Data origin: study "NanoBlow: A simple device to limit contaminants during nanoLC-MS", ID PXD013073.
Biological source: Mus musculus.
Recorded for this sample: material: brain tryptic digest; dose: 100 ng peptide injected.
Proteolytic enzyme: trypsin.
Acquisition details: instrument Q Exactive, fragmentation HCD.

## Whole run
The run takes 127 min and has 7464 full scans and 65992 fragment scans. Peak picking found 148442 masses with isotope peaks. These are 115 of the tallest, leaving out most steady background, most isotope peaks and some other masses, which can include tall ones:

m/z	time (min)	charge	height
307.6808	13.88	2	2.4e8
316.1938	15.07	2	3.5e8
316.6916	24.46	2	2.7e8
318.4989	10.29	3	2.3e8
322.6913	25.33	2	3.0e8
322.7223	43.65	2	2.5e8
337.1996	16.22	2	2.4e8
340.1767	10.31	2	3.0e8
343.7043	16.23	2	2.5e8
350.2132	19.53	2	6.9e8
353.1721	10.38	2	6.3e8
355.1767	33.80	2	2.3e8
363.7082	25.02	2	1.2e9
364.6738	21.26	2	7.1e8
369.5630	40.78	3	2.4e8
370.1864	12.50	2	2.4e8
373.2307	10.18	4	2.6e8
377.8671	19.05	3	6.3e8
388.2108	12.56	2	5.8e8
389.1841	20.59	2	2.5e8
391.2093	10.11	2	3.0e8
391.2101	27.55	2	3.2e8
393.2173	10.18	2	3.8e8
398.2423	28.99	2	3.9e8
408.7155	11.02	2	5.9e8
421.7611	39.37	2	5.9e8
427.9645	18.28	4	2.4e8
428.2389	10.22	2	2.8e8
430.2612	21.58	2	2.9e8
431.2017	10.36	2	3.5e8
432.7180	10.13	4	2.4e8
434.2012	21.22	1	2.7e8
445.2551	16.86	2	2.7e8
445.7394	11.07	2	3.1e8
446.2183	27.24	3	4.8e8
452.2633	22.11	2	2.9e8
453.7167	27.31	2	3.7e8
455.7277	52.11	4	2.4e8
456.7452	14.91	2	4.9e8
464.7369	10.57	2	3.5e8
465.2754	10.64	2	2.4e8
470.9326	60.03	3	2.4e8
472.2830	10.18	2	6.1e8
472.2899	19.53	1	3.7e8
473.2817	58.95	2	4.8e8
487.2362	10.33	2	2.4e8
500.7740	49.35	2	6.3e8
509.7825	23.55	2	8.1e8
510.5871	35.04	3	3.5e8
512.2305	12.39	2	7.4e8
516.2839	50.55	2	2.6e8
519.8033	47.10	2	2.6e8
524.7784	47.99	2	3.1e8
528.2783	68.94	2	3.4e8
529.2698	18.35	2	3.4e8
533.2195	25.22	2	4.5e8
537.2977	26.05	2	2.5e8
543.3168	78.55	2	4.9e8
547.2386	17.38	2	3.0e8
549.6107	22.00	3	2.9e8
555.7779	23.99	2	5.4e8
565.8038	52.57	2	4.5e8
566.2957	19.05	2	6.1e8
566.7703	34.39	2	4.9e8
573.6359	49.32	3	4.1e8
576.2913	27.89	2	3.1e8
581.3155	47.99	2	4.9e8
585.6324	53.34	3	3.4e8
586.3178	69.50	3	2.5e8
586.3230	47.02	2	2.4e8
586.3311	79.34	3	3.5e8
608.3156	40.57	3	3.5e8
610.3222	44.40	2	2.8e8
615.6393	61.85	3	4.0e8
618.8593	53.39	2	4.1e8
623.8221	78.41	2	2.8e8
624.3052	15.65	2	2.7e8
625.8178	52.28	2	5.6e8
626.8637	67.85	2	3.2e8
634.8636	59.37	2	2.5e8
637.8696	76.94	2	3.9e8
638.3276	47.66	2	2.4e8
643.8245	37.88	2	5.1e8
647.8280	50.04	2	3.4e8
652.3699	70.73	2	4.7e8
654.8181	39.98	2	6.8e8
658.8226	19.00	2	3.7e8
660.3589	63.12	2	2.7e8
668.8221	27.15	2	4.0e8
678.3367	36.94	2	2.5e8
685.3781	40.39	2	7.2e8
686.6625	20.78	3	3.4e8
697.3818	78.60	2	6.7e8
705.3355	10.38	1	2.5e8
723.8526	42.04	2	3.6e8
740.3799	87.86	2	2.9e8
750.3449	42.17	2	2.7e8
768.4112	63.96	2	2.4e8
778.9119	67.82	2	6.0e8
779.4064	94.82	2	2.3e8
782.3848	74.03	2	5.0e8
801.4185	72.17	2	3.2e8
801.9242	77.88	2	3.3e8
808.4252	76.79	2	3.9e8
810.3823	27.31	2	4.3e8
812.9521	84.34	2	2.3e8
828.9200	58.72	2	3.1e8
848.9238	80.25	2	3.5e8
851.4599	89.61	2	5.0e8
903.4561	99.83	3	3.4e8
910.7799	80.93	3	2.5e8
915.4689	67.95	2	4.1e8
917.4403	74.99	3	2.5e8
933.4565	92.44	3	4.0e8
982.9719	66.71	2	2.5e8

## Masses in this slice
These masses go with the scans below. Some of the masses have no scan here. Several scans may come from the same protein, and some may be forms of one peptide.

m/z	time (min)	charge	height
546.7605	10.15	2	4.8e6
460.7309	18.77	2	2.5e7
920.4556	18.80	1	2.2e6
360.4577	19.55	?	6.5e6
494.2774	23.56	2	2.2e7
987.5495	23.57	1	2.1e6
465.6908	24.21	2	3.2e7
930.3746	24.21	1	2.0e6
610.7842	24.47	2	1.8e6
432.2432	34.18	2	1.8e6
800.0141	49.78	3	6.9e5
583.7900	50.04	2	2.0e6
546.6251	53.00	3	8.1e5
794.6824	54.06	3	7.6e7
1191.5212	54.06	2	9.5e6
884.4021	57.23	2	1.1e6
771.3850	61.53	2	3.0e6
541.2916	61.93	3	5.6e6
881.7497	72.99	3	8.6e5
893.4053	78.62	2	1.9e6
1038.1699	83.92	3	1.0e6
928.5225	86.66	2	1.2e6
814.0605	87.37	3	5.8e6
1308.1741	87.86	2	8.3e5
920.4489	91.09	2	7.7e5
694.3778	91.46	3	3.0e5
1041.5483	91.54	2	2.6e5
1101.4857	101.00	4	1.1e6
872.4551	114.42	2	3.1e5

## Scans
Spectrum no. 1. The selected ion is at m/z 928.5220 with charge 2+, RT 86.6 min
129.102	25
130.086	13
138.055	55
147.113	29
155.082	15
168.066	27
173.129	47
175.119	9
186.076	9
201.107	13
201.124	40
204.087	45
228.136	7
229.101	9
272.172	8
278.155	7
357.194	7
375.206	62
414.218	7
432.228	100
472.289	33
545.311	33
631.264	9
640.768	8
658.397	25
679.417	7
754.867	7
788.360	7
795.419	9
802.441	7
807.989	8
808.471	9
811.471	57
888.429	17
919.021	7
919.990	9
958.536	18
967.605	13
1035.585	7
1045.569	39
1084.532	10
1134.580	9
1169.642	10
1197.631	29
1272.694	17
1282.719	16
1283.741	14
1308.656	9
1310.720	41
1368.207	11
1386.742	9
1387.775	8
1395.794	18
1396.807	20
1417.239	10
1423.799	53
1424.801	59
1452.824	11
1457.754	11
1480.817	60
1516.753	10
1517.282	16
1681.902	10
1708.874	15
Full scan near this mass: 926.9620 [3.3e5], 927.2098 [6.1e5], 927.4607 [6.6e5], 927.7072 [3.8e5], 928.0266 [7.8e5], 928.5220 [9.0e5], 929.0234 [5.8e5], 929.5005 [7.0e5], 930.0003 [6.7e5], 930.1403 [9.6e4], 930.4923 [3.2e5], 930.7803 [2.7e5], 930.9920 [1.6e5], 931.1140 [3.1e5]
Peptide: not identified

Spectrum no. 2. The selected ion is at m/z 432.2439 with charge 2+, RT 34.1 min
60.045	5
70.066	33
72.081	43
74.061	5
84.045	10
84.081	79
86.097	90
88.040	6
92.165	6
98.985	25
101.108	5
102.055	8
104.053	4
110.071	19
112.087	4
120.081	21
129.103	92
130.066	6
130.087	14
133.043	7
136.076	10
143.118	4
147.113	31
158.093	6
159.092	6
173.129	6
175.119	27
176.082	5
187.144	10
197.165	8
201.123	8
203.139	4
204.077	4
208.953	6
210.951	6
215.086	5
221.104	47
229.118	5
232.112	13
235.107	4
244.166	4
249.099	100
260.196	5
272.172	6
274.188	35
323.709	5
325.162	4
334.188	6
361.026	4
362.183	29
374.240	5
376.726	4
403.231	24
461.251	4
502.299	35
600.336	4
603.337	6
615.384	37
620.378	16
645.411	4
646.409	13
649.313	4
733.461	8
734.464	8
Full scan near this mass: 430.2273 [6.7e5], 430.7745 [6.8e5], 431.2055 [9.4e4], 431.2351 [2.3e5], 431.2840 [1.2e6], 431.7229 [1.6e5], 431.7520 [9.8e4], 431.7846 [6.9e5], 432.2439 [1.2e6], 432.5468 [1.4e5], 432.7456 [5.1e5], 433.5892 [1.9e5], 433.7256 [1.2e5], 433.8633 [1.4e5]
Peptide: (pyro)-QHLVEVR
How sure: firm
Also possible: none found
Source protein: Cytoplasmic dynein 1 heavy chain 1 (Dync1h1, Q9JHU4)
Ion assignments: b2+ at 249.099; imm(L/I) at 86.097; a2+ at 221.104; imm(V) at 72.081; y5+ at 615.384; y4+ at 502.299; y2+ at 274.188; b3+ at 362.183; y1+ at 175.119; y3+ at 403.231; imm(H) at 110.071; a1+ at 84.045; imm(E) at 102.055; int VE-CO at 201.123; a3+ at 334.188; y1-NH3+ at 158.093; int VE at 229.118; y6++ at 376.726; b4+ at 461.251; imm(R-NH3) at 112.087

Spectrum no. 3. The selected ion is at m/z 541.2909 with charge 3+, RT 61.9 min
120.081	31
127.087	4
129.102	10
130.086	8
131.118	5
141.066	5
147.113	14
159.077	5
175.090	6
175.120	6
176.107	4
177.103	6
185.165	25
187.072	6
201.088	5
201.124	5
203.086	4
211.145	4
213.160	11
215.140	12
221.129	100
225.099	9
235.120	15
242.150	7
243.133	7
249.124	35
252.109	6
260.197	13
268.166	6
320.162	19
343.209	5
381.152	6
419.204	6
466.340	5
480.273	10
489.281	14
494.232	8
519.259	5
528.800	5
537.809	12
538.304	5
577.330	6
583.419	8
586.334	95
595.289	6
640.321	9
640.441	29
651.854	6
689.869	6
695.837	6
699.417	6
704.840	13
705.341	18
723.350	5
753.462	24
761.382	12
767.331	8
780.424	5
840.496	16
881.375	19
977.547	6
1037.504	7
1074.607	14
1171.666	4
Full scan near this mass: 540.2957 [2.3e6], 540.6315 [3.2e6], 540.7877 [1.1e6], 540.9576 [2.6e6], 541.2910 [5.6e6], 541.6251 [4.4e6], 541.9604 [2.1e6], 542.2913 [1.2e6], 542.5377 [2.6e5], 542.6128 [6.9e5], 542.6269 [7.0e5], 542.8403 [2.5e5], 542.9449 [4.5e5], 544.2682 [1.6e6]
Peptide: TFAMPPHSPSLIAPR
How sure: firm
Also possible: none found
Source protein: Intercellular adhesion molecule 5 (Icam5, Q60625)
Ion assignments: a2+ at 221.129; y11++ at 586.334; b2+ at 249.124; imm(F) at 120.081; y7+ at 753.462; b3+ at 320.162; y8+ at 840.496; int PH at 235.120; y10+ at 1074.607; y9++ at 489.281; y10++ at 537.809; y9-H2O++ at 480.273; int HS at 225.099; y9+ at 977.547; int PPHS at 419.204; y11-H2O++ at 577.330; y1+ at 175.120; int AM-CO at 175.090; y12++ at 651.854; y3+ at 343.209; y10-H2O++ at 528.800; int SL at 201.124; y11+ at 1171.666; int AM at 203.086

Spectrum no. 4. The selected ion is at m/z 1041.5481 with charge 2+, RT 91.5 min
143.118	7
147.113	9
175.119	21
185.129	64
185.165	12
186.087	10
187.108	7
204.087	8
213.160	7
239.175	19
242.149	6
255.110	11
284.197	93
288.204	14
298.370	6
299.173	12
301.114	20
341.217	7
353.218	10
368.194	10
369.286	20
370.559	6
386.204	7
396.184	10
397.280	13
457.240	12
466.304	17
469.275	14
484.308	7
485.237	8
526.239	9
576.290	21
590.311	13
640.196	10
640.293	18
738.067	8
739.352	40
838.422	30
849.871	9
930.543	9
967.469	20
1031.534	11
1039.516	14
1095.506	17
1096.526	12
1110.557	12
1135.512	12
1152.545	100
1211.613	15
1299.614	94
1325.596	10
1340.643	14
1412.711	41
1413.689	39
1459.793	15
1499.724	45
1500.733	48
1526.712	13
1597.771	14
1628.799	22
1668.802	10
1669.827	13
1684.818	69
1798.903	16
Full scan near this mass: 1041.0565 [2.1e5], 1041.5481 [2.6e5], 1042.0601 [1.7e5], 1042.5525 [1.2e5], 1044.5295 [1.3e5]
Peptide: IAVIGQSLFGQEVYC(cam)QLR via the M+1 peak
How sure: good
Also possible: none found
Source protein: Cytosolic 10-formyltetrahydrofolate dehydrogenase (Aldh1l1, Q8R0Y6)
Ion assignments: y9+ at 1152.545; y10+ at 1299.614; b3+ at 284.197; y14+ at 1684.818; b2+ at 185.129; y12+ iso1 at 1500.733; y12+ at 1499.724; y11+ at 1412.711; y5+ at 739.352; y6+ at 838.422; y1+ at 175.119; y4+ at 576.290; y7+ at 967.469; a4+ at 369.286; y8+ at 1095.506; y2+ at 288.204; b4+ at 397.280; int VI-CO at 185.165; y9-NH3+ at 1135.512; int IGQ at 299.173; int GQ at 186.087; int IGQS at 386.204; int AVIG at 341.217; int VI at 213.160; int QL at 242.149

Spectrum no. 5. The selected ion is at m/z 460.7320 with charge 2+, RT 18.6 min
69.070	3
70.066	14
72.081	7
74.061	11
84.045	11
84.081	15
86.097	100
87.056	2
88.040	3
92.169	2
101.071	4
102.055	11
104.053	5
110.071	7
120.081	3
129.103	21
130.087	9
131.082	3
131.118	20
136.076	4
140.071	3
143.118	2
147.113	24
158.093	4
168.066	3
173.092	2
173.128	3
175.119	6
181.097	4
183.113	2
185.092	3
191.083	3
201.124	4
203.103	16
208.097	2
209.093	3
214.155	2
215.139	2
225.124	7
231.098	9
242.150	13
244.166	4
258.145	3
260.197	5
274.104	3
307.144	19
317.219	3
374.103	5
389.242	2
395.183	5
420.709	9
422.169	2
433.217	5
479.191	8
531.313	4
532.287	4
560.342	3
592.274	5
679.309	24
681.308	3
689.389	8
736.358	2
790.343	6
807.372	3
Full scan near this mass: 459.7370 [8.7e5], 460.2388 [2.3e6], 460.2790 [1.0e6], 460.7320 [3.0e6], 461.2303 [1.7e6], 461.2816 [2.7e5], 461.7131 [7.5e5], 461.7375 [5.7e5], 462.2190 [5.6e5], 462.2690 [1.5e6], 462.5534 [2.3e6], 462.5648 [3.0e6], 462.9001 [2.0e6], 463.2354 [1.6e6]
Peptide: IQSLGDC(cam)K
How sure: firm
Also possible: none found
Source protein: Alanine--tRNA ligase, cytoplasmic (Aars1, Q8BGQ7)
Ion assignments: imm(L/I) at 86.097; y1+ at 147.113; y6+ at 679.309; y1-H2O+ at 129.103; y2+ at 307.144; imm(K-NH3) at 84.081; b2+ at 242.150; imm(Q-NH3) at 84.045; y4-H2O++ at 231.098; y1-NH3+ at 130.087; y4+ at 479.191; b2-NH3+ at 225.124; y7-NH3+ at 790.343; y7-H2O++ at 395.183; y5+ at 592.274; int SL at 201.124; imm(Q) at 101.071; int SL-CO at 173.128; imm(D) at 88.040; int SLG at 258.145; y7+ at 807.372; a2+ at 214.155; int SL-H2O at 183.113; y3+ at 422.169

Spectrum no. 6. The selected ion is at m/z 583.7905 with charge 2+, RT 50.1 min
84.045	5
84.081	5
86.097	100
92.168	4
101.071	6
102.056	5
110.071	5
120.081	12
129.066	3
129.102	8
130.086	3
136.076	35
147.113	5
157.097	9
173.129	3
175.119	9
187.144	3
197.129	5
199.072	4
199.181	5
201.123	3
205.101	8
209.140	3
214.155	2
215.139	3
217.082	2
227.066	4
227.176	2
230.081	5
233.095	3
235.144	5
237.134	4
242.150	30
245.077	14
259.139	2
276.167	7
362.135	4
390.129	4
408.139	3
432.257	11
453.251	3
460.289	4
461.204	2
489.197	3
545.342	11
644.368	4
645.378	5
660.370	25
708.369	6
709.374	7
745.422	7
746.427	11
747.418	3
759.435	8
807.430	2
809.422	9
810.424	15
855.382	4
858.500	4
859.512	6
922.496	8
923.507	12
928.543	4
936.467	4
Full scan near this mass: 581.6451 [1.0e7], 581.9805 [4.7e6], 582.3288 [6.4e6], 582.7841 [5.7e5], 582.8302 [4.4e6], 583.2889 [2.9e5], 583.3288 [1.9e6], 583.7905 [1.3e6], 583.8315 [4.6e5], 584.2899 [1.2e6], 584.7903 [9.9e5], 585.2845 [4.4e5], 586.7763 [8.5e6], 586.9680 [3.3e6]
Peptide: EDYVDLGVTR
How sure: firm
Also possible: none found
Source protein: SH3 and multiple ankyrin repeat domains protein 1 (Shank1, D3YZU1)
Ion assignments: imm(L/I) at 86.097; imm(Y) at 136.076; y6+ at 660.370; b2+ at 245.077; y5+ at 545.342; y4+ at 432.257; y1+ at 175.119; int GV at 157.097; y8+ at 922.496; y7+ at 759.435; int GV-CO at 129.102; y2+ at 276.167; imm(E-H2O) at 84.045; a1+ at 102.056; b2-H2O+ at 227.066; b3-H2O+ at 390.129; b3+ at 408.139; b4-H2O+ at 489.197; int VT at 201.123; int VT-CO at 173.129; y2-NH3+ at 259.139; a2+ at 217.082
Probably mixed in: GAILTTM(ox)LATR (2+, m/z 582.33): b2+ at 129.066; b3+ at 242.150; y4+ at 460.289; y6+ at 708.369; y7+ at 809.422

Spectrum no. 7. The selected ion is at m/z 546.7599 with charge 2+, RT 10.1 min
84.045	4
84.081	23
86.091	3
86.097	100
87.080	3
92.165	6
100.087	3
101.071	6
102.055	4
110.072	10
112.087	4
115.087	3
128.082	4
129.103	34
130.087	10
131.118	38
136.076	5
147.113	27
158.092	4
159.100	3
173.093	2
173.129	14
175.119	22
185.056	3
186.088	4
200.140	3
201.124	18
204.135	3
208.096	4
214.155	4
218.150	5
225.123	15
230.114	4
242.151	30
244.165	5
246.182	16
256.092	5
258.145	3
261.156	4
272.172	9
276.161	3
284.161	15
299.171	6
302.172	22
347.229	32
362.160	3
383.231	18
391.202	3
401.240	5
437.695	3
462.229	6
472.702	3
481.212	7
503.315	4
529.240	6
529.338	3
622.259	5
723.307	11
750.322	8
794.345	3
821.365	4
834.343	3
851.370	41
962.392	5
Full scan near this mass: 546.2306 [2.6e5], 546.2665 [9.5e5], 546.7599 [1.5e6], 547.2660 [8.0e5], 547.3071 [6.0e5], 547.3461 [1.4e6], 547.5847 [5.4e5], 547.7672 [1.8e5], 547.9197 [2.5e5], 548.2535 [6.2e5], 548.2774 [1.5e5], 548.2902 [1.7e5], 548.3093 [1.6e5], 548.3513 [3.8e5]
Peptide: LQGATC(cam)SNNK
How sure: firm
Also possible: none found
Source protein: Cytoplasmic dynein 1 heavy chain 1 (Dync1h1, Q9JHU4)
Ion assignments: imm(L/I) at 86.097; y8+ at 851.370; y1-H2O+ at 129.103; b2+ at 242.151; y1+ at 147.113; imm(K-NH3) at 84.081; b2-NH3+ at 225.123; y6+ at 723.307; y1-NH3+ at 130.087; y9-H2O++ at 481.212; y4+ at 462.229; b3+ at 299.171; imm(Q) at 101.071; y5+ at 622.259; y9-NH3+ at 962.392; int GAT at 230.114; int QG-CO at 158.092; a2+ at 214.155; y2+ at 261.156; imm(Q-NH3) at 84.045; int QG at 186.088; y7+ at 794.345; y6++ at 362.160; y8-NH3+ at 834.343; int AT at 173.093

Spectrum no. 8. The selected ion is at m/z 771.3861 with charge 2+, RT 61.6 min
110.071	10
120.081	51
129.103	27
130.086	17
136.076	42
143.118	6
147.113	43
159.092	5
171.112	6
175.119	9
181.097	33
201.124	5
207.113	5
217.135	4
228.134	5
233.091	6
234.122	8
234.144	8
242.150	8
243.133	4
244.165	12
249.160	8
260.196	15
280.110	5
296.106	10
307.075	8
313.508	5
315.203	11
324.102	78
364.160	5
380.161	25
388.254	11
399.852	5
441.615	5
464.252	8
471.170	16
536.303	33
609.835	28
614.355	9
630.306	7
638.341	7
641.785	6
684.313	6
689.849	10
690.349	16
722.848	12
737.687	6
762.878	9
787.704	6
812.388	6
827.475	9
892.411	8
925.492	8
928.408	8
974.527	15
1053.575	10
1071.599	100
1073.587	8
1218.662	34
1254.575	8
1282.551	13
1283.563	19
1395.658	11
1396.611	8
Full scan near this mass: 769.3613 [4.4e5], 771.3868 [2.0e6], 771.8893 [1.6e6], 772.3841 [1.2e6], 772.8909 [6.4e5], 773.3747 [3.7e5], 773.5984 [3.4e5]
Peptide: YC(cam)FPFGRPEGALK
How sure: firm
Also possible: none found
Source protein: Calcium-dependent secretion activator 1 (Cadps, Q80TJ1) (or a close relative)
Ion assignments: y10+ at 1071.599; b2+ at 324.102; imm(F) at 120.081; y1+ at 147.113; imm(Y) at 136.076; y11+ at 1218.662; y10++ at 536.303; y11++ at 609.835; y1-H2O+ at 129.103; b11+ iso1 at 1283.563; y1-NH3+ at 130.086; b3+ at 471.170; y12++ iso1 at 690.349; y2+ at 260.196; y9+ at 974.527; b11+ at 1282.551; y4+ at 388.254; b12+ at 1395.658; a2+ at 296.106; y10-H2O+ at 1053.575; y12++ at 689.849; y8+ at 827.475; y6+ at 614.355; parent-NH3++ at 762.878; a11+ at 1254.575; int GAL at 242.150; b7+ at 928.408; b11++ at 641.785

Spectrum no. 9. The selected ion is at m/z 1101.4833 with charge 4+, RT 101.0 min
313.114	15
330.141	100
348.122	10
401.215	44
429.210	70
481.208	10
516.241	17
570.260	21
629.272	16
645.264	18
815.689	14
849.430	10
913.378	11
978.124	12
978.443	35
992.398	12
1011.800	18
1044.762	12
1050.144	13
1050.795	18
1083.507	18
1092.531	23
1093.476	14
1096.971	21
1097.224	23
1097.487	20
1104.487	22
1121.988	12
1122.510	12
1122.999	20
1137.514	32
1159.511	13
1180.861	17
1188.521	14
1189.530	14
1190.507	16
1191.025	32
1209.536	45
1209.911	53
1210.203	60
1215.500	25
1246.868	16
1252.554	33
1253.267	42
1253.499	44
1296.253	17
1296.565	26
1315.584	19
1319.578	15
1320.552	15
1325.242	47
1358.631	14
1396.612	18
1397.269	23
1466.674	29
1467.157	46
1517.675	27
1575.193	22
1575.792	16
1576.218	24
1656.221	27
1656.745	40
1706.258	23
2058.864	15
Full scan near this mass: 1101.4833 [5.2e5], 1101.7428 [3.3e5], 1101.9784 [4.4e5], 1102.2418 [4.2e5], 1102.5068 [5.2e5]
Peptide: SQNVSMESEVYDTPEN(deam)IVHGSGSQLFDHVAEC(cam)LGDFM(ox)EK
How sure: fair
Also possible: none found
Source protein: Hexokinase-1 (Hk1, P17710), if the peptide is right
Ion assignments: b3+ at 330.141; b4+ at 429.210; y26++ at 1467.157; a4+ at 401.215; y26+++ at 978.443; y27++ at 1517.675; y34+++ at 1296.565; y10+ at 1215.500; y30++ at 1706.258; parent-NH3++++ at 1097.224; y28++ at 1575.193; y4+ at 570.260; parent-H2O++++ at 1096.971; y37+++ at 1396.612; b5+ at 516.241; y31+++ at 1180.861; y21++ at 1190.507; b6-H2O+ at 629.272; b3-NH3+ at 313.114; y19++ at 1093.476; y20++ at 1121.988; b9+ at 992.398; int SME at 348.122

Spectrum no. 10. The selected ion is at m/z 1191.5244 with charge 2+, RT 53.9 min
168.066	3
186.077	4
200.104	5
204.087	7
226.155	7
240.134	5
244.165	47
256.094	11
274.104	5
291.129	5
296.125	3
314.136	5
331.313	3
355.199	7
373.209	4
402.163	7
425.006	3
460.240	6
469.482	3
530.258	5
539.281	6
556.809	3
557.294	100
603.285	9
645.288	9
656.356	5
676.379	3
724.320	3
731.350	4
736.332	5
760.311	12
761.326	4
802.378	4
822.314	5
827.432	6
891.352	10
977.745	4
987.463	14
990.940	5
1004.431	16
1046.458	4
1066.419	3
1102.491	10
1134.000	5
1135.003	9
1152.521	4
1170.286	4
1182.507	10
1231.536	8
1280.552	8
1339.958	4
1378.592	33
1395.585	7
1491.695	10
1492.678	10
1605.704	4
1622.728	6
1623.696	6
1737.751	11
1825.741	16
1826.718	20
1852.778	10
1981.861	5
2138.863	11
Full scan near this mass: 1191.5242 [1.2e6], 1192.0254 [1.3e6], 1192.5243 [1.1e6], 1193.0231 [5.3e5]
Peptide: DSAQKDDMIFEDC(cam)GNVPSEPK
How sure: firm
Also possible: none found
Source protein: Sodium/potassium-transporting ATPase subunit beta-1 (Atp1b1, P14094)
Ion assignments: y5+ at 557.294; y2+ at 244.165; y12+ at 1378.592; b16+ at 1825.741; b9+ at 1004.431; y9+ at 987.463; b7+ at 760.311; b19+ at 2138.863; y15+ at 1737.751; b3-H2O+ at 256.094; parent-H2O++ at 1182.507; b8+ at 891.352; y16+ at 1852.778; y10+ at 1102.491; y13+ at 1491.695; b6+ at 645.288; b11+ at 1280.552; y11+ at 1231.536; y2-H2O+ at 226.155; y3-H2O+ at 355.199; b12+ at 1395.585; b4+ at 402.163; y5-H2O+ at 539.281; y4+ at 460.240; y14+ at 1622.728; y8+ at 827.432; y20++ at 1134.000; int AQ at 200.104; int PSE at 314.136; y17++ at 990.940; b3+ at 274.104; y6+ at 656.356; b5+ at 530.258; y14-NH3+ at 1605.704; y3+ at 373.209; y18-NH3++ at 1046.458; int PSE-H2O at 296.125

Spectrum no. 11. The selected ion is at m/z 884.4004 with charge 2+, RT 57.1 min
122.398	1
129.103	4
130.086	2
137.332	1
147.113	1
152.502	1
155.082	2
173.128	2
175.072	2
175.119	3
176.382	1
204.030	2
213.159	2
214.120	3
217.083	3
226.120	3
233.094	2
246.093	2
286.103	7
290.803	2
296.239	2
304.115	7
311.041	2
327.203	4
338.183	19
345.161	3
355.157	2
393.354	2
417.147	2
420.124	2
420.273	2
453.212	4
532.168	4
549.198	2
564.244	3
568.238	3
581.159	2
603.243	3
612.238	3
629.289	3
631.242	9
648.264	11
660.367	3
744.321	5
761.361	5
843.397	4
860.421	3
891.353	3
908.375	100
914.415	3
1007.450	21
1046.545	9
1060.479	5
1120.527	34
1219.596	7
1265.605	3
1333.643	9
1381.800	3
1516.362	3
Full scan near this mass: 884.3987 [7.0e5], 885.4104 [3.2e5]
Peptide: SSEMNVLVPQDDDYR
How sure: firm
Also possible: none found
Source protein: Adenylyl cyclase-associated protein 2 (Cap2, Q9CYT6)
Ion assignments: y7+ at 908.375; y9+ at 1120.527; y8+ at 1007.450; y2+ at 338.183; b6+ at 648.264; b6-NH3+ at 631.242; y11+ at 1333.643; y10+ at 1219.596; b3-H2O+ at 286.103; b3+ at 304.115; b7+ at 761.361; b7-NH3+ at 744.321; int NVL at 327.203; y3+ at 453.212; b5-NH3+ at 532.168; b8-NH3+ at 843.397; int SE at 217.083; y4+ at 568.238; y7-NH3+ at 891.353; b8+ at 860.421; int PQ at 226.120; int NV at 214.120; y1+ at 175.119; int MNV at 345.161; b5+ at 549.198; b4-H2O+ at 417.147; int MN at 246.093; int VL at 213.159; b2+ at 175.072

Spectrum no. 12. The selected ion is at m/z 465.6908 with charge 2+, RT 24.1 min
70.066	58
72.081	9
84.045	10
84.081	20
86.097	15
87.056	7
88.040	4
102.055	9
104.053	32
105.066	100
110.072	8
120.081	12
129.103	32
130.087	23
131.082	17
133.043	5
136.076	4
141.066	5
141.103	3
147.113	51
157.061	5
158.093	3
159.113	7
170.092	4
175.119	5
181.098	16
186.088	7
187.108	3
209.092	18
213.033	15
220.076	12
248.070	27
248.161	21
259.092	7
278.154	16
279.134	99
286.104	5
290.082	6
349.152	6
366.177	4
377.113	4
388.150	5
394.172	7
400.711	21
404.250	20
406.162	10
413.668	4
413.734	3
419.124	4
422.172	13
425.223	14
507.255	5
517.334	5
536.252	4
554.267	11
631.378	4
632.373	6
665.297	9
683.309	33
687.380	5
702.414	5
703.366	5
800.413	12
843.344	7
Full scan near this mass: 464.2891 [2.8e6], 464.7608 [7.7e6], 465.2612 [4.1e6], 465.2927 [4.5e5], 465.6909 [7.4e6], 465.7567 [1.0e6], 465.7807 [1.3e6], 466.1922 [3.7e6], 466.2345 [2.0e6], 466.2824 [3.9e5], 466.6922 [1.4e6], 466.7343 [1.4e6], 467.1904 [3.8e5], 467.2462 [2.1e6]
Peptide: SC(cam)EEFMK
How sure: firm
Also possible: none found
Source protein: Calbindin (Calb1, P12658)
Ion assignments: y1+ at 147.113; y5+ at 683.309; imm(M) at 104.053; y1-H2O+ at 129.103; b2+ at 248.070; y1-NH3+ at 130.087; imm(K-NH3) at 84.081; y2+ at 278.154; y3+ at 425.223; y6++ at 422.172; imm(F) at 120.081; a2+ at 220.076; y4+ at 554.267; int EEF at 406.162; imm(E-H2O) at 84.045; imm(E) at 102.055; y5-H2O+ at 665.297; y6+ at 843.344; imm(C(cam)) at 133.043; int EEF-H2O at 388.150; int C(cam)EE at 419.124; y4-H2O+ at 536.252; b3+ at 377.113

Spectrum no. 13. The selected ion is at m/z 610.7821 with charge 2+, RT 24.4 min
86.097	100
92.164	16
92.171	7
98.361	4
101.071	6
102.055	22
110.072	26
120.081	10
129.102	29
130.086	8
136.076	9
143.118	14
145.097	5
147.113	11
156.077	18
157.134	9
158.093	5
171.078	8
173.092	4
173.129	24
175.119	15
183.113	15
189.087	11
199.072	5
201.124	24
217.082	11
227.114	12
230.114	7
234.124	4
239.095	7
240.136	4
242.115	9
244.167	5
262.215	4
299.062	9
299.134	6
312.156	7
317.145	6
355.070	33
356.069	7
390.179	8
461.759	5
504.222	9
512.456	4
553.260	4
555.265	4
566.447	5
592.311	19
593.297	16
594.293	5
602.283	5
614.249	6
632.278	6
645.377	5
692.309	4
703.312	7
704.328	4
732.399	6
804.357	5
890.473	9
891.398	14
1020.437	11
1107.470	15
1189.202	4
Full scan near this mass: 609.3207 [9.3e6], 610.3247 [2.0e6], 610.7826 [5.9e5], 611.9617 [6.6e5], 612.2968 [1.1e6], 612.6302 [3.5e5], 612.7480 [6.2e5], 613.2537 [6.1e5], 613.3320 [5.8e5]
Peptide: ISESTAQNYAH
How sure: firm
Also possible: none found
Source protein: ATP-dependent 6-phosphofructokinase, liver type (Pfkl, P12382)
Ion assignments: imm(L/I) at 86.097; imm(H) at 110.072; a2+ at 173.129; b2+ at 201.124; imm(E) at 102.055; y1+ at 156.077; y10+ at 1107.470; b2-H2O+ at 183.113; y8+ at 891.398; y2+ at 227.114; int SE at 217.082; y9+ at 1020.437; int ST at 189.087; y4+ at 504.222; imm(Y) at 136.076; y3+ at 390.179; int ST-H2O at 171.078; b3-H2O+ at 312.156; y6+ at 703.312; imm(Q) at 101.071; y5+ at 632.278; y7+ at 804.357; int SE-H2O at 199.072; int TA-CO at 145.097; int TA at 173.092

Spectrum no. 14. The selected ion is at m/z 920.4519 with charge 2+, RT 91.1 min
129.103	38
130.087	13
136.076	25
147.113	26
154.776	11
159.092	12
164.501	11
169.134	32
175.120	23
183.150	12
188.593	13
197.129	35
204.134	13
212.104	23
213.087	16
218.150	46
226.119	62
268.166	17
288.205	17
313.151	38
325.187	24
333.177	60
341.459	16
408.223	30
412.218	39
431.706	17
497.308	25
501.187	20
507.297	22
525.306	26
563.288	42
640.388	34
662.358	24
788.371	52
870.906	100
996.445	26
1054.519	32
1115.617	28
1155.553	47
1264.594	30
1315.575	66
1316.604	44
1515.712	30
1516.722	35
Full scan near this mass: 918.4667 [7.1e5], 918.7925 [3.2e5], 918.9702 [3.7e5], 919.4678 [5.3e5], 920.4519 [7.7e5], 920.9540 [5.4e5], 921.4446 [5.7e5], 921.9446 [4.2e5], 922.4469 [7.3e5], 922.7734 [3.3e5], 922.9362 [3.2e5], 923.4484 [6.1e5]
Peptide: VPQSIC(cam)TMFNVMVDAK
How sure: firm
Also possible: none found
Source protein: Calcium-dependent secretion activator 1 (Cadps, Q80TJ1)
Ion assignments: y15++ at 870.906; y11+ at 1315.575; int PQ at 226.119; y3+ at 333.177; y10+ at 1155.553; y2+ at 218.150; y5+ at 563.288; b4+ at 412.218; y1-H2O+ at 129.103; int PQS at 313.151; y13+ iso1 at 1516.722; b2+ at 197.129; a2+ at 169.134; y9+ at 1054.519; y13+ at 1515.712; y1+ at 147.113; b5+ at 525.306; a5+ at 497.308; y6+ at 662.358; b3+ at 325.187; b5-H2O+ at 507.297; y1-NH3+ at 130.087

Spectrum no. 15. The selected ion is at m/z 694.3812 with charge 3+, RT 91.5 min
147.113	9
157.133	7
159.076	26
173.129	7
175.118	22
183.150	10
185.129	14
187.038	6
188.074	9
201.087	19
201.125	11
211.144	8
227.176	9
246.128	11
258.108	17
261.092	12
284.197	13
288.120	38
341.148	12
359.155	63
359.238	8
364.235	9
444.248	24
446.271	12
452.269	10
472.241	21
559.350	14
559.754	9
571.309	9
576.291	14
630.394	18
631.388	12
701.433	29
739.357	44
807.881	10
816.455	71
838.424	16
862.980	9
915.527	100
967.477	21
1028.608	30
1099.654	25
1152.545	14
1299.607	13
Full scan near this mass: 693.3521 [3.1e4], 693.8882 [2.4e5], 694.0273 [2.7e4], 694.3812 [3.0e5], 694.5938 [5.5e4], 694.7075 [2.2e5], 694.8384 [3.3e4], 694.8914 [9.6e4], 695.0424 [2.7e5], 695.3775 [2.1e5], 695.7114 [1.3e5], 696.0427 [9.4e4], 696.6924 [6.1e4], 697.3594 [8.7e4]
Peptide: IAVIGQSLFGQEVYC(cam)QLR
How sure: good
Also possible: none found
Source protein: Cytosolic 10-formyltetrahydrofolate dehydrogenase (Aldh1l1, Q8R0Y6)
Ion assignments: y5+ at 739.357; y1+ at 175.118; y7+ at 967.477; y6+ at 838.424; b2+ at 185.129; y4+ at 576.291; y9+ at 1152.545; y10+ at 1299.607; b3+ at 284.197; a2+ at 157.133
Probably mixed in: TGEAIVDAALSALR (2+, m/z 693.88): b2+ at 159.076; b3+ at 288.120; b4+ at 359.155; y3+ at 359.238; y4+ at 446.271; b5+ at 472.241; b6+ at 571.309; y6+ at 630.394; y7+ at 701.433; y8+ at 816.455; y9+ at 915.527; y10+ at 1028.608; y11+ at 1099.654

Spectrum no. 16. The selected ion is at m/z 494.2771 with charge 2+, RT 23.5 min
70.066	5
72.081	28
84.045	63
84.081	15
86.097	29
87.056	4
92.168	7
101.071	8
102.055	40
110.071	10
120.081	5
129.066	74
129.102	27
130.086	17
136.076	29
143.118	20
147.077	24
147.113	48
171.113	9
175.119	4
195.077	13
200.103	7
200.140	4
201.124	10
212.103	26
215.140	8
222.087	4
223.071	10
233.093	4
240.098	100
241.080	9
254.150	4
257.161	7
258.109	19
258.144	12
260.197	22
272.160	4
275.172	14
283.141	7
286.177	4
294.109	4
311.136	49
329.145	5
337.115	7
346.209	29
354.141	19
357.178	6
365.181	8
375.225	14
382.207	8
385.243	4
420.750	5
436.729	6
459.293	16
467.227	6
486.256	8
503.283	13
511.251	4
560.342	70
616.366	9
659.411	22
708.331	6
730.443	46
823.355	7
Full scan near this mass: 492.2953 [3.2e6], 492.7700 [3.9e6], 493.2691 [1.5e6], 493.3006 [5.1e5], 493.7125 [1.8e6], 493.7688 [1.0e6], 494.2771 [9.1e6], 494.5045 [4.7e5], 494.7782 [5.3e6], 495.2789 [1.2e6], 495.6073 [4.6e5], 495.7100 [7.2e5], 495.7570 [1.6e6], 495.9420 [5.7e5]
Peptide: EQAVTLAQK
How sure: firm
Also possible: none found
Source protein: Succinate--CoA ligase [ADP-forming] subunit beta, mitochondrial (Sucla2, Q9Z2I9)
Ion assignments: b2-H2O+ at 240.098; y5+ at 560.342; imm(E-H2O) at 84.045; b3-H2O+ at 311.136; y1+ at 147.113; y7+ at 730.443; a1+ at 102.055; y3+ at 346.209; imm(L/I) at 86.097; imm(V) at 72.081; y1-H2O+ at 129.102; y6+ at 659.411; int AV-CO at 143.118; b2+ at 258.109; y1-NH3+ at 130.086; y4+ at 459.293; imm(K-NH3) at 84.081; y2+ at 275.172; y2-NH3+ at 258.144; int VT at 201.124; b2-NH3+ at 241.080; int AV at 171.113; int TL at 215.140; imm(Q) at 101.071; y2-H2O+ at 257.161; int QA at 200.103; y8-H2O++ at 420.750; b3+ at 329.145; int AVTL at 385.243; int TLA at 286.177; b5-H2O+ at 511.251; y5-NH3++ at 272.160

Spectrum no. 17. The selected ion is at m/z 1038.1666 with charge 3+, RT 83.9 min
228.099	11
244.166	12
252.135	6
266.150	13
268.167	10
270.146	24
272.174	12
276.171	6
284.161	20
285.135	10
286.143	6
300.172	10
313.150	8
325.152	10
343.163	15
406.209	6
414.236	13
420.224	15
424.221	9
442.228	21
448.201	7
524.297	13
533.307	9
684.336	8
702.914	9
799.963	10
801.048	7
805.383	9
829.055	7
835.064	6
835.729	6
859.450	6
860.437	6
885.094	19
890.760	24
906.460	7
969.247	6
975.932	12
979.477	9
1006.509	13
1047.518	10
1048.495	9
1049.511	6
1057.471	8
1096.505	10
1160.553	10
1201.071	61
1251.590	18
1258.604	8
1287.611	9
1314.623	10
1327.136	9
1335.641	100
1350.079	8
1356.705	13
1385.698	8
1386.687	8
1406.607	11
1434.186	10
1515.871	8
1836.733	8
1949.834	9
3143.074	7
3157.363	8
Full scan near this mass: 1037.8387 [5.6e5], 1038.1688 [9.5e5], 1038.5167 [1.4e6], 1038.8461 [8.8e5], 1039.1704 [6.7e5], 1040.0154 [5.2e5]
Peptide: ASSPVPATPILQLEEC(cam)C(cam)THNNSATLSWK via the M+1 peak
How sure: good
Also possible: none found
Source protein: E3 ubiquitin-protein ligase TRIM9 (Trim9, Q8C7M3)
Ion assignments: y23++ at 1335.641; y20++ at 1201.071; int PAT at 270.146; b5+ at 442.228; int SPV at 284.161; y21++ at 1251.590; b4+ at 343.163; y3+ at 420.224; a5+ at 414.236; int SPV-H2O at 266.150; b3-H2O+ at 228.099; b4-H2O+ at 325.152; b21++ at 1160.553; int VPA at 268.167; b5-H2O+ at 424.221; y23-NH3++ at 1327.136; y16+ at 1949.834; y4+ at 533.307; y15+ at 1836.733; y11+ at 1258.604; y8+ at 906.460; int PAT-H2O at 252.135

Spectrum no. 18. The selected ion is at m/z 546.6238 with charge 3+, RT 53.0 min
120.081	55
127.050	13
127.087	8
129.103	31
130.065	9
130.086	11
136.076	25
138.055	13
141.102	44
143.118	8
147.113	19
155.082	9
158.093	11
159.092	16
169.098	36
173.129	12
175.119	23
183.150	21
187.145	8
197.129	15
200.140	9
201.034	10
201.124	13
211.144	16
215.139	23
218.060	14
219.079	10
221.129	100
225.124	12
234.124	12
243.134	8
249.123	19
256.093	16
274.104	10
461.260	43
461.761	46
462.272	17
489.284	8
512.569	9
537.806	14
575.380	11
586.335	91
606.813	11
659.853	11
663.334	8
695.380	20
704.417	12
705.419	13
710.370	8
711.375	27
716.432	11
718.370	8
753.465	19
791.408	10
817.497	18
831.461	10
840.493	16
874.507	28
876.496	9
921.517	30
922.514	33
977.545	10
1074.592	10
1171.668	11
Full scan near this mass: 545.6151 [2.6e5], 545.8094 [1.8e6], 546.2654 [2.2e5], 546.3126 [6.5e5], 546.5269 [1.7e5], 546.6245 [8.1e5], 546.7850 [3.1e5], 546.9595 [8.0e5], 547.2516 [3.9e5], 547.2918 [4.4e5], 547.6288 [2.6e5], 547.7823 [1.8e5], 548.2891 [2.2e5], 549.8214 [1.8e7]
Relative to scan 3, this peptide measures about 16.00 Da heavier. Recurring here: scan 3's y7+, y8+, y9+, y9++, y10+, y10++, y11+ and y11++. Shifted by that mass, divided by the ion's charge: scan 3's y12++ to 659.853.
Peptide: TFAM(ox)PPHSPSLIAPR
How sure: firm
Also possible: none found
Source protein: Intercellular adhesion molecule 5 (Icam5, Q60625)
Ion assignments: a2+ at 221.129; y11++ at 586.335; imm(F) at 120.081; y1+ at 175.119; y13++ at 695.380; b2+ at 249.123; y7+ at 753.465; y8+ at 840.493; y10++ at 537.806; y11+ at 1171.668; y12++ at 659.853; y1-NH3+ at 158.093; y10+ at 1074.592; y9+ at 977.545; y9++ at 489.284

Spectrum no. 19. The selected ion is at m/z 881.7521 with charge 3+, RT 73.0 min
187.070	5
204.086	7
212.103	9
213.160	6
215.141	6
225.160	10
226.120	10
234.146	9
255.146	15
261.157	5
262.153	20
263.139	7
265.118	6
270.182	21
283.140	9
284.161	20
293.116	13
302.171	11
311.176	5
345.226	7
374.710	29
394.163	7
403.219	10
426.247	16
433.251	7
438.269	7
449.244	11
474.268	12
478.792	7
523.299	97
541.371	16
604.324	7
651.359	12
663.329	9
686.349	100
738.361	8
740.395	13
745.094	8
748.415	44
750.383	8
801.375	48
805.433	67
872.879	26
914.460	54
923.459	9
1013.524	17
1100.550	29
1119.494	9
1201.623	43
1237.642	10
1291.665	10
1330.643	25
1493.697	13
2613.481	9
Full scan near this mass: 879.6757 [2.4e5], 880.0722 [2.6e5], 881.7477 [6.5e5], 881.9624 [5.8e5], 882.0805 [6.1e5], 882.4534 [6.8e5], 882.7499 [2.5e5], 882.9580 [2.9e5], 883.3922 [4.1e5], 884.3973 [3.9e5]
Peptide: STLFLSTDAGDEDGGDSGLGPGAPPGPR
How sure: good
Also possible: none found
Source protein: SH3 and multiple ankyrin repeat domains protein 1 (Shank1, D3YZU1)
Ion assignments: y5+ at 523.299; y9+ at 805.433; y8+ at 748.415; y8++ at 374.710; y5++ at 262.153; b3-H2O+ at 284.161; y4+ at 426.247; y2-NH3+ at 255.146; y7+ at 651.359; b3+ at 302.171; b4+ at 449.244; y9++ at 403.219; int PGA at 226.120; int GPG at 212.103; int GPGA at 283.140

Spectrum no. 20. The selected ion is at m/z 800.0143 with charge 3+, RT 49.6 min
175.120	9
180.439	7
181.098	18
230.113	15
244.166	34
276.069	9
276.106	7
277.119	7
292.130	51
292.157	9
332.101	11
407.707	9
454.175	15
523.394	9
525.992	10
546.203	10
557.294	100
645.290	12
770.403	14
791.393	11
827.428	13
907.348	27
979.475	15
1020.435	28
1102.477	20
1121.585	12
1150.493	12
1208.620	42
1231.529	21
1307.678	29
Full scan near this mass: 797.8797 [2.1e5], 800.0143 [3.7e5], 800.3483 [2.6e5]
Compared with scan 10, the neutral mass is about 15.99 Da heavier. Shared peaks include scan 10's b6+, y2+, y5+, y8+, y10+ and y11+. Moved by the same mass: scan 10's b8+ to 907.348, b9+ to 1020.435.
Peptide: DSAQKDDM(ox)IFEDC(cam)GNVPSEPK
How sure: good
Also possible: none found
Source protein: Sodium/potassium-transporting ATPase subunit beta-1 (Atp1b1, P14094)
Ion assignments: y5+ at 557.294; y2+ at 244.166; b9+ at 1020.435; b8+ at 907.348; y11+ at 1231.529; y10+ at 1102.477; b8++ at 454.175; y7+ at 770.403; y8+ at 827.428; b6+ at 645.290; int C(cam)GN at 332.101; int FE at 277.119

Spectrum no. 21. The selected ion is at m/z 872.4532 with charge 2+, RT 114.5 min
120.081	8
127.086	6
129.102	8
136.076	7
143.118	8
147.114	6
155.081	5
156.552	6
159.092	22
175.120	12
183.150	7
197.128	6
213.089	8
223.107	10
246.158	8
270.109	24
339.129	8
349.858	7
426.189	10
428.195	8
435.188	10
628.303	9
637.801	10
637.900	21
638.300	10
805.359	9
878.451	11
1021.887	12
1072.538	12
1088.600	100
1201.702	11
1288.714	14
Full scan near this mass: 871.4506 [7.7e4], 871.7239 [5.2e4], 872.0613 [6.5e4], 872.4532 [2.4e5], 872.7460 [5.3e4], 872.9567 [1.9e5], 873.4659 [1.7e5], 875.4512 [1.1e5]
Peptide: GPDWSIPILDFVEQK
How sure: firm
Also possible: none found
Source protein: Cilia- and flagella-associated protein 36 (Cfap36, Q8C6E0)
Ion assignments: y9+ at 1088.600; b3+ at 270.109; imm(W) at 159.092; y11+ at 1288.714; y10+ at 1201.702; y7+ at 878.451; b6-H2O+ at 638.300; y1-H2O+ at 129.102; imm(F) at 120.081; int PD at 213.089; y1+ at 147.114; a2+ at 127.086; b2+ at 155.081

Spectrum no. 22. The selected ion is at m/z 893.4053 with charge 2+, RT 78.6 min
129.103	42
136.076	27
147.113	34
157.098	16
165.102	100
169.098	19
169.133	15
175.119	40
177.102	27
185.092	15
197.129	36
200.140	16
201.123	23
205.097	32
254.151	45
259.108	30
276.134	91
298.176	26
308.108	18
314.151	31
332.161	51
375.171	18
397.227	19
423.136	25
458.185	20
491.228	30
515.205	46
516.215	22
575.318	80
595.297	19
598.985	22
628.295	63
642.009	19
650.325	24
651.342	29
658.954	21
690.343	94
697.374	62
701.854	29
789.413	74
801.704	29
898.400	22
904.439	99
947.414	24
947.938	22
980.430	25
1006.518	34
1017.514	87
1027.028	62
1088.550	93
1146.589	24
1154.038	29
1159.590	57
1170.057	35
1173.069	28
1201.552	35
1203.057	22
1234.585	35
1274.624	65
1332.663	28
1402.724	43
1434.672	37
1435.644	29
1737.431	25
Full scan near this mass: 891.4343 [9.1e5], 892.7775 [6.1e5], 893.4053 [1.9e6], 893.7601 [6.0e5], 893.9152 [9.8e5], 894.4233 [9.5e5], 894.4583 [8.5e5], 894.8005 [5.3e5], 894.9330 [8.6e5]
Peptide: GFFC(cam)DAALDVDGETLR
How sure: good
Also possible: none found
Source protein: Intercellular adhesion molecule 5 (Icam5, Q60625)
Ion assignments: y8+ at 904.439; y6+ at 690.343; y10+ at 1088.550; y9+ at 1017.514; y5+ at 575.318; y7+ at 789.413; y12+ at 1274.624; y11+ at 1159.590; y1+ at 175.119; y13+ at 1434.672; b2+ at 205.097; a2+ at 177.102; int FC(cam)D at 423.136

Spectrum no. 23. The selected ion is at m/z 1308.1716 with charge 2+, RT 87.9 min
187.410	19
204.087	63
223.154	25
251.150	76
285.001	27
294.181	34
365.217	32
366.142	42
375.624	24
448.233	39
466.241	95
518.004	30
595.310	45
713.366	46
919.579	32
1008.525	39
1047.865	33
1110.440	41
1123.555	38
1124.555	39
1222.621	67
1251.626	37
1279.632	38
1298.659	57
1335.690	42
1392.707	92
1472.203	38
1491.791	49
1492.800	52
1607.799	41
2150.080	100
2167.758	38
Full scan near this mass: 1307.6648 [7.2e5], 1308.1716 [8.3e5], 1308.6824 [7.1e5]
Peptide: LHGGTPANFLDVGGGATVQQVTEAFK via the M+1 peak
How sure: good
Also possible: none found
Source protein: Succinate--CoA ligase [ADP-forming] subunit beta, mitochondrial (Sucla2, Q9Z2I9)
Ion assignments: b5+ at 466.241; y14+ at 1392.707; b2+ at 251.150; b12+ at 1222.621; parent-H2O++ at 1298.659; y15+ iso1 at 1492.800; y15+ at 1491.791; y5+ at 595.310; y13+ at 1335.690; b10+ at 1008.525; b11+ iso1 at 1124.555; b5-H2O+ at 448.233; b13+ at 1279.632; b11+ at 1123.555; y2+ at 294.181; y3+ at 365.217; a2+ at 223.154

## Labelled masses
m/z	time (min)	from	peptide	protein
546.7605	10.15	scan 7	LQGATC(cam)SNNK	Dync1h1
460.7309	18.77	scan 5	IQSLGDC(cam)K	Aars1
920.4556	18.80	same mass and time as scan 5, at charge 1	IQSLGDC(cam)K	Aars1
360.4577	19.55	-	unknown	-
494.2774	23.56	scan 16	EQAVTLAQK	Sucla2
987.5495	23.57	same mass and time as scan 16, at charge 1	EQAVTLAQK	Sucla2
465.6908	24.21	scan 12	SC(cam)EEFMK	Calb1
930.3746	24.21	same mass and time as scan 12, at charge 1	SC(cam)EEFMK	Calb1
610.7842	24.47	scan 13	ISESTAQNYAH	Pfkl
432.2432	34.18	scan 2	(pyro)-QHLVEVR	Dync1h1
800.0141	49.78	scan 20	DSAQKDDM(ox)IFEDC(cam)GNVPSEPK	Atp1b1
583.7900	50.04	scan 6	EDYVDLGVTR	Shank1
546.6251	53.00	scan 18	TFAM(ox)PPHSPSLIAPR	Icam5
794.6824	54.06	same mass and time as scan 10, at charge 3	DSAQKDDMIFEDC(cam)GNVPSEPK	Atp1b1
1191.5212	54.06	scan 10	DSAQKDDMIFEDC(cam)GNVPSEPK	Atp1b1
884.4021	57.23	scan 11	SSEMNVLVPQDDDYR	Cap2
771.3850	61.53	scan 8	YC(cam)FPFGRPEGALK	Cadps (or a close relative)
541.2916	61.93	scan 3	TFAMPPHSPSLIAPR	Icam5
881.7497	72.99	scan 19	STLFLSTDAGDEDGGDSGLGPGAPPGPR	Shank1
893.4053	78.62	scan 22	GFFC(cam)DAALDVDGETLR	Icam5
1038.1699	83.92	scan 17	ASSPVPATPILQLEEC(cam)C(cam)THNNSATLSWK via the M+1 peak	Trim9
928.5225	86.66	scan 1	unknown	-
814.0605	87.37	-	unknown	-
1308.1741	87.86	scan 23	LHGGTPANFLDVGGGATVQQVTEAFK via the M+1 peak	Sucla2
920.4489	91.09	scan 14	VPQSIC(cam)TMFNVMVDAK	Cadps
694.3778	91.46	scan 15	IAVIGQSLFGQEVYC(cam)QLR	Aldh1l1
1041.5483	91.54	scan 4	IAVIGQSLFGQEVYC(cam)QLR via the M+1 peak	Aldh1l1
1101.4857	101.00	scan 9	SQNVSMESEVYDTPEN(deam)IVHGSGSQLFDHVAEC(cam)LGDFM(ox)EK (uncertain)	Hk1, if the peptide is right
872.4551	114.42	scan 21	GPDWSIPILDFVEQK	Cfap36

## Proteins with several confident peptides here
- Scans 2 and 7: 2 peptides of Cytoplasmic dynein 1 heavy chain 1 (Dync1h1, Q9JHU4). These scans cover residues 3300-3306 and 4563-4572 of its 4644 residues.
- Scans 3, 18 and 22: 2 peptides of Intercellular adhesion molecule 5 (Icam5, Q60625). These scans cover residues 223-237 and 380-395 of its 917 residues.
- Scans 6 and 19: 2 peptides of SH3 and multiple ankyrin repeat domains protein 1 (Shank1, D3YZU1). These scans cover residues 1258-1285 and 2141-2150 of its 2167 residues.
- Scans 8 and 14: 2 peptides of Calcium-dependent secretion activator 1 (Cadps, Q80TJ1). These scans cover residues 801-813 and 1132-1147 of its 1355 residues. 1 of the peptides could also come from a close relative.
- Scans 16 and 23: 2 peptides of Succinate--CoA ligase [ADP-forming] subunit beta, mitochondrial (Sucla2, Q9Z2I9). These scans cover residues 217-225 and 337-362 of its 463 residues.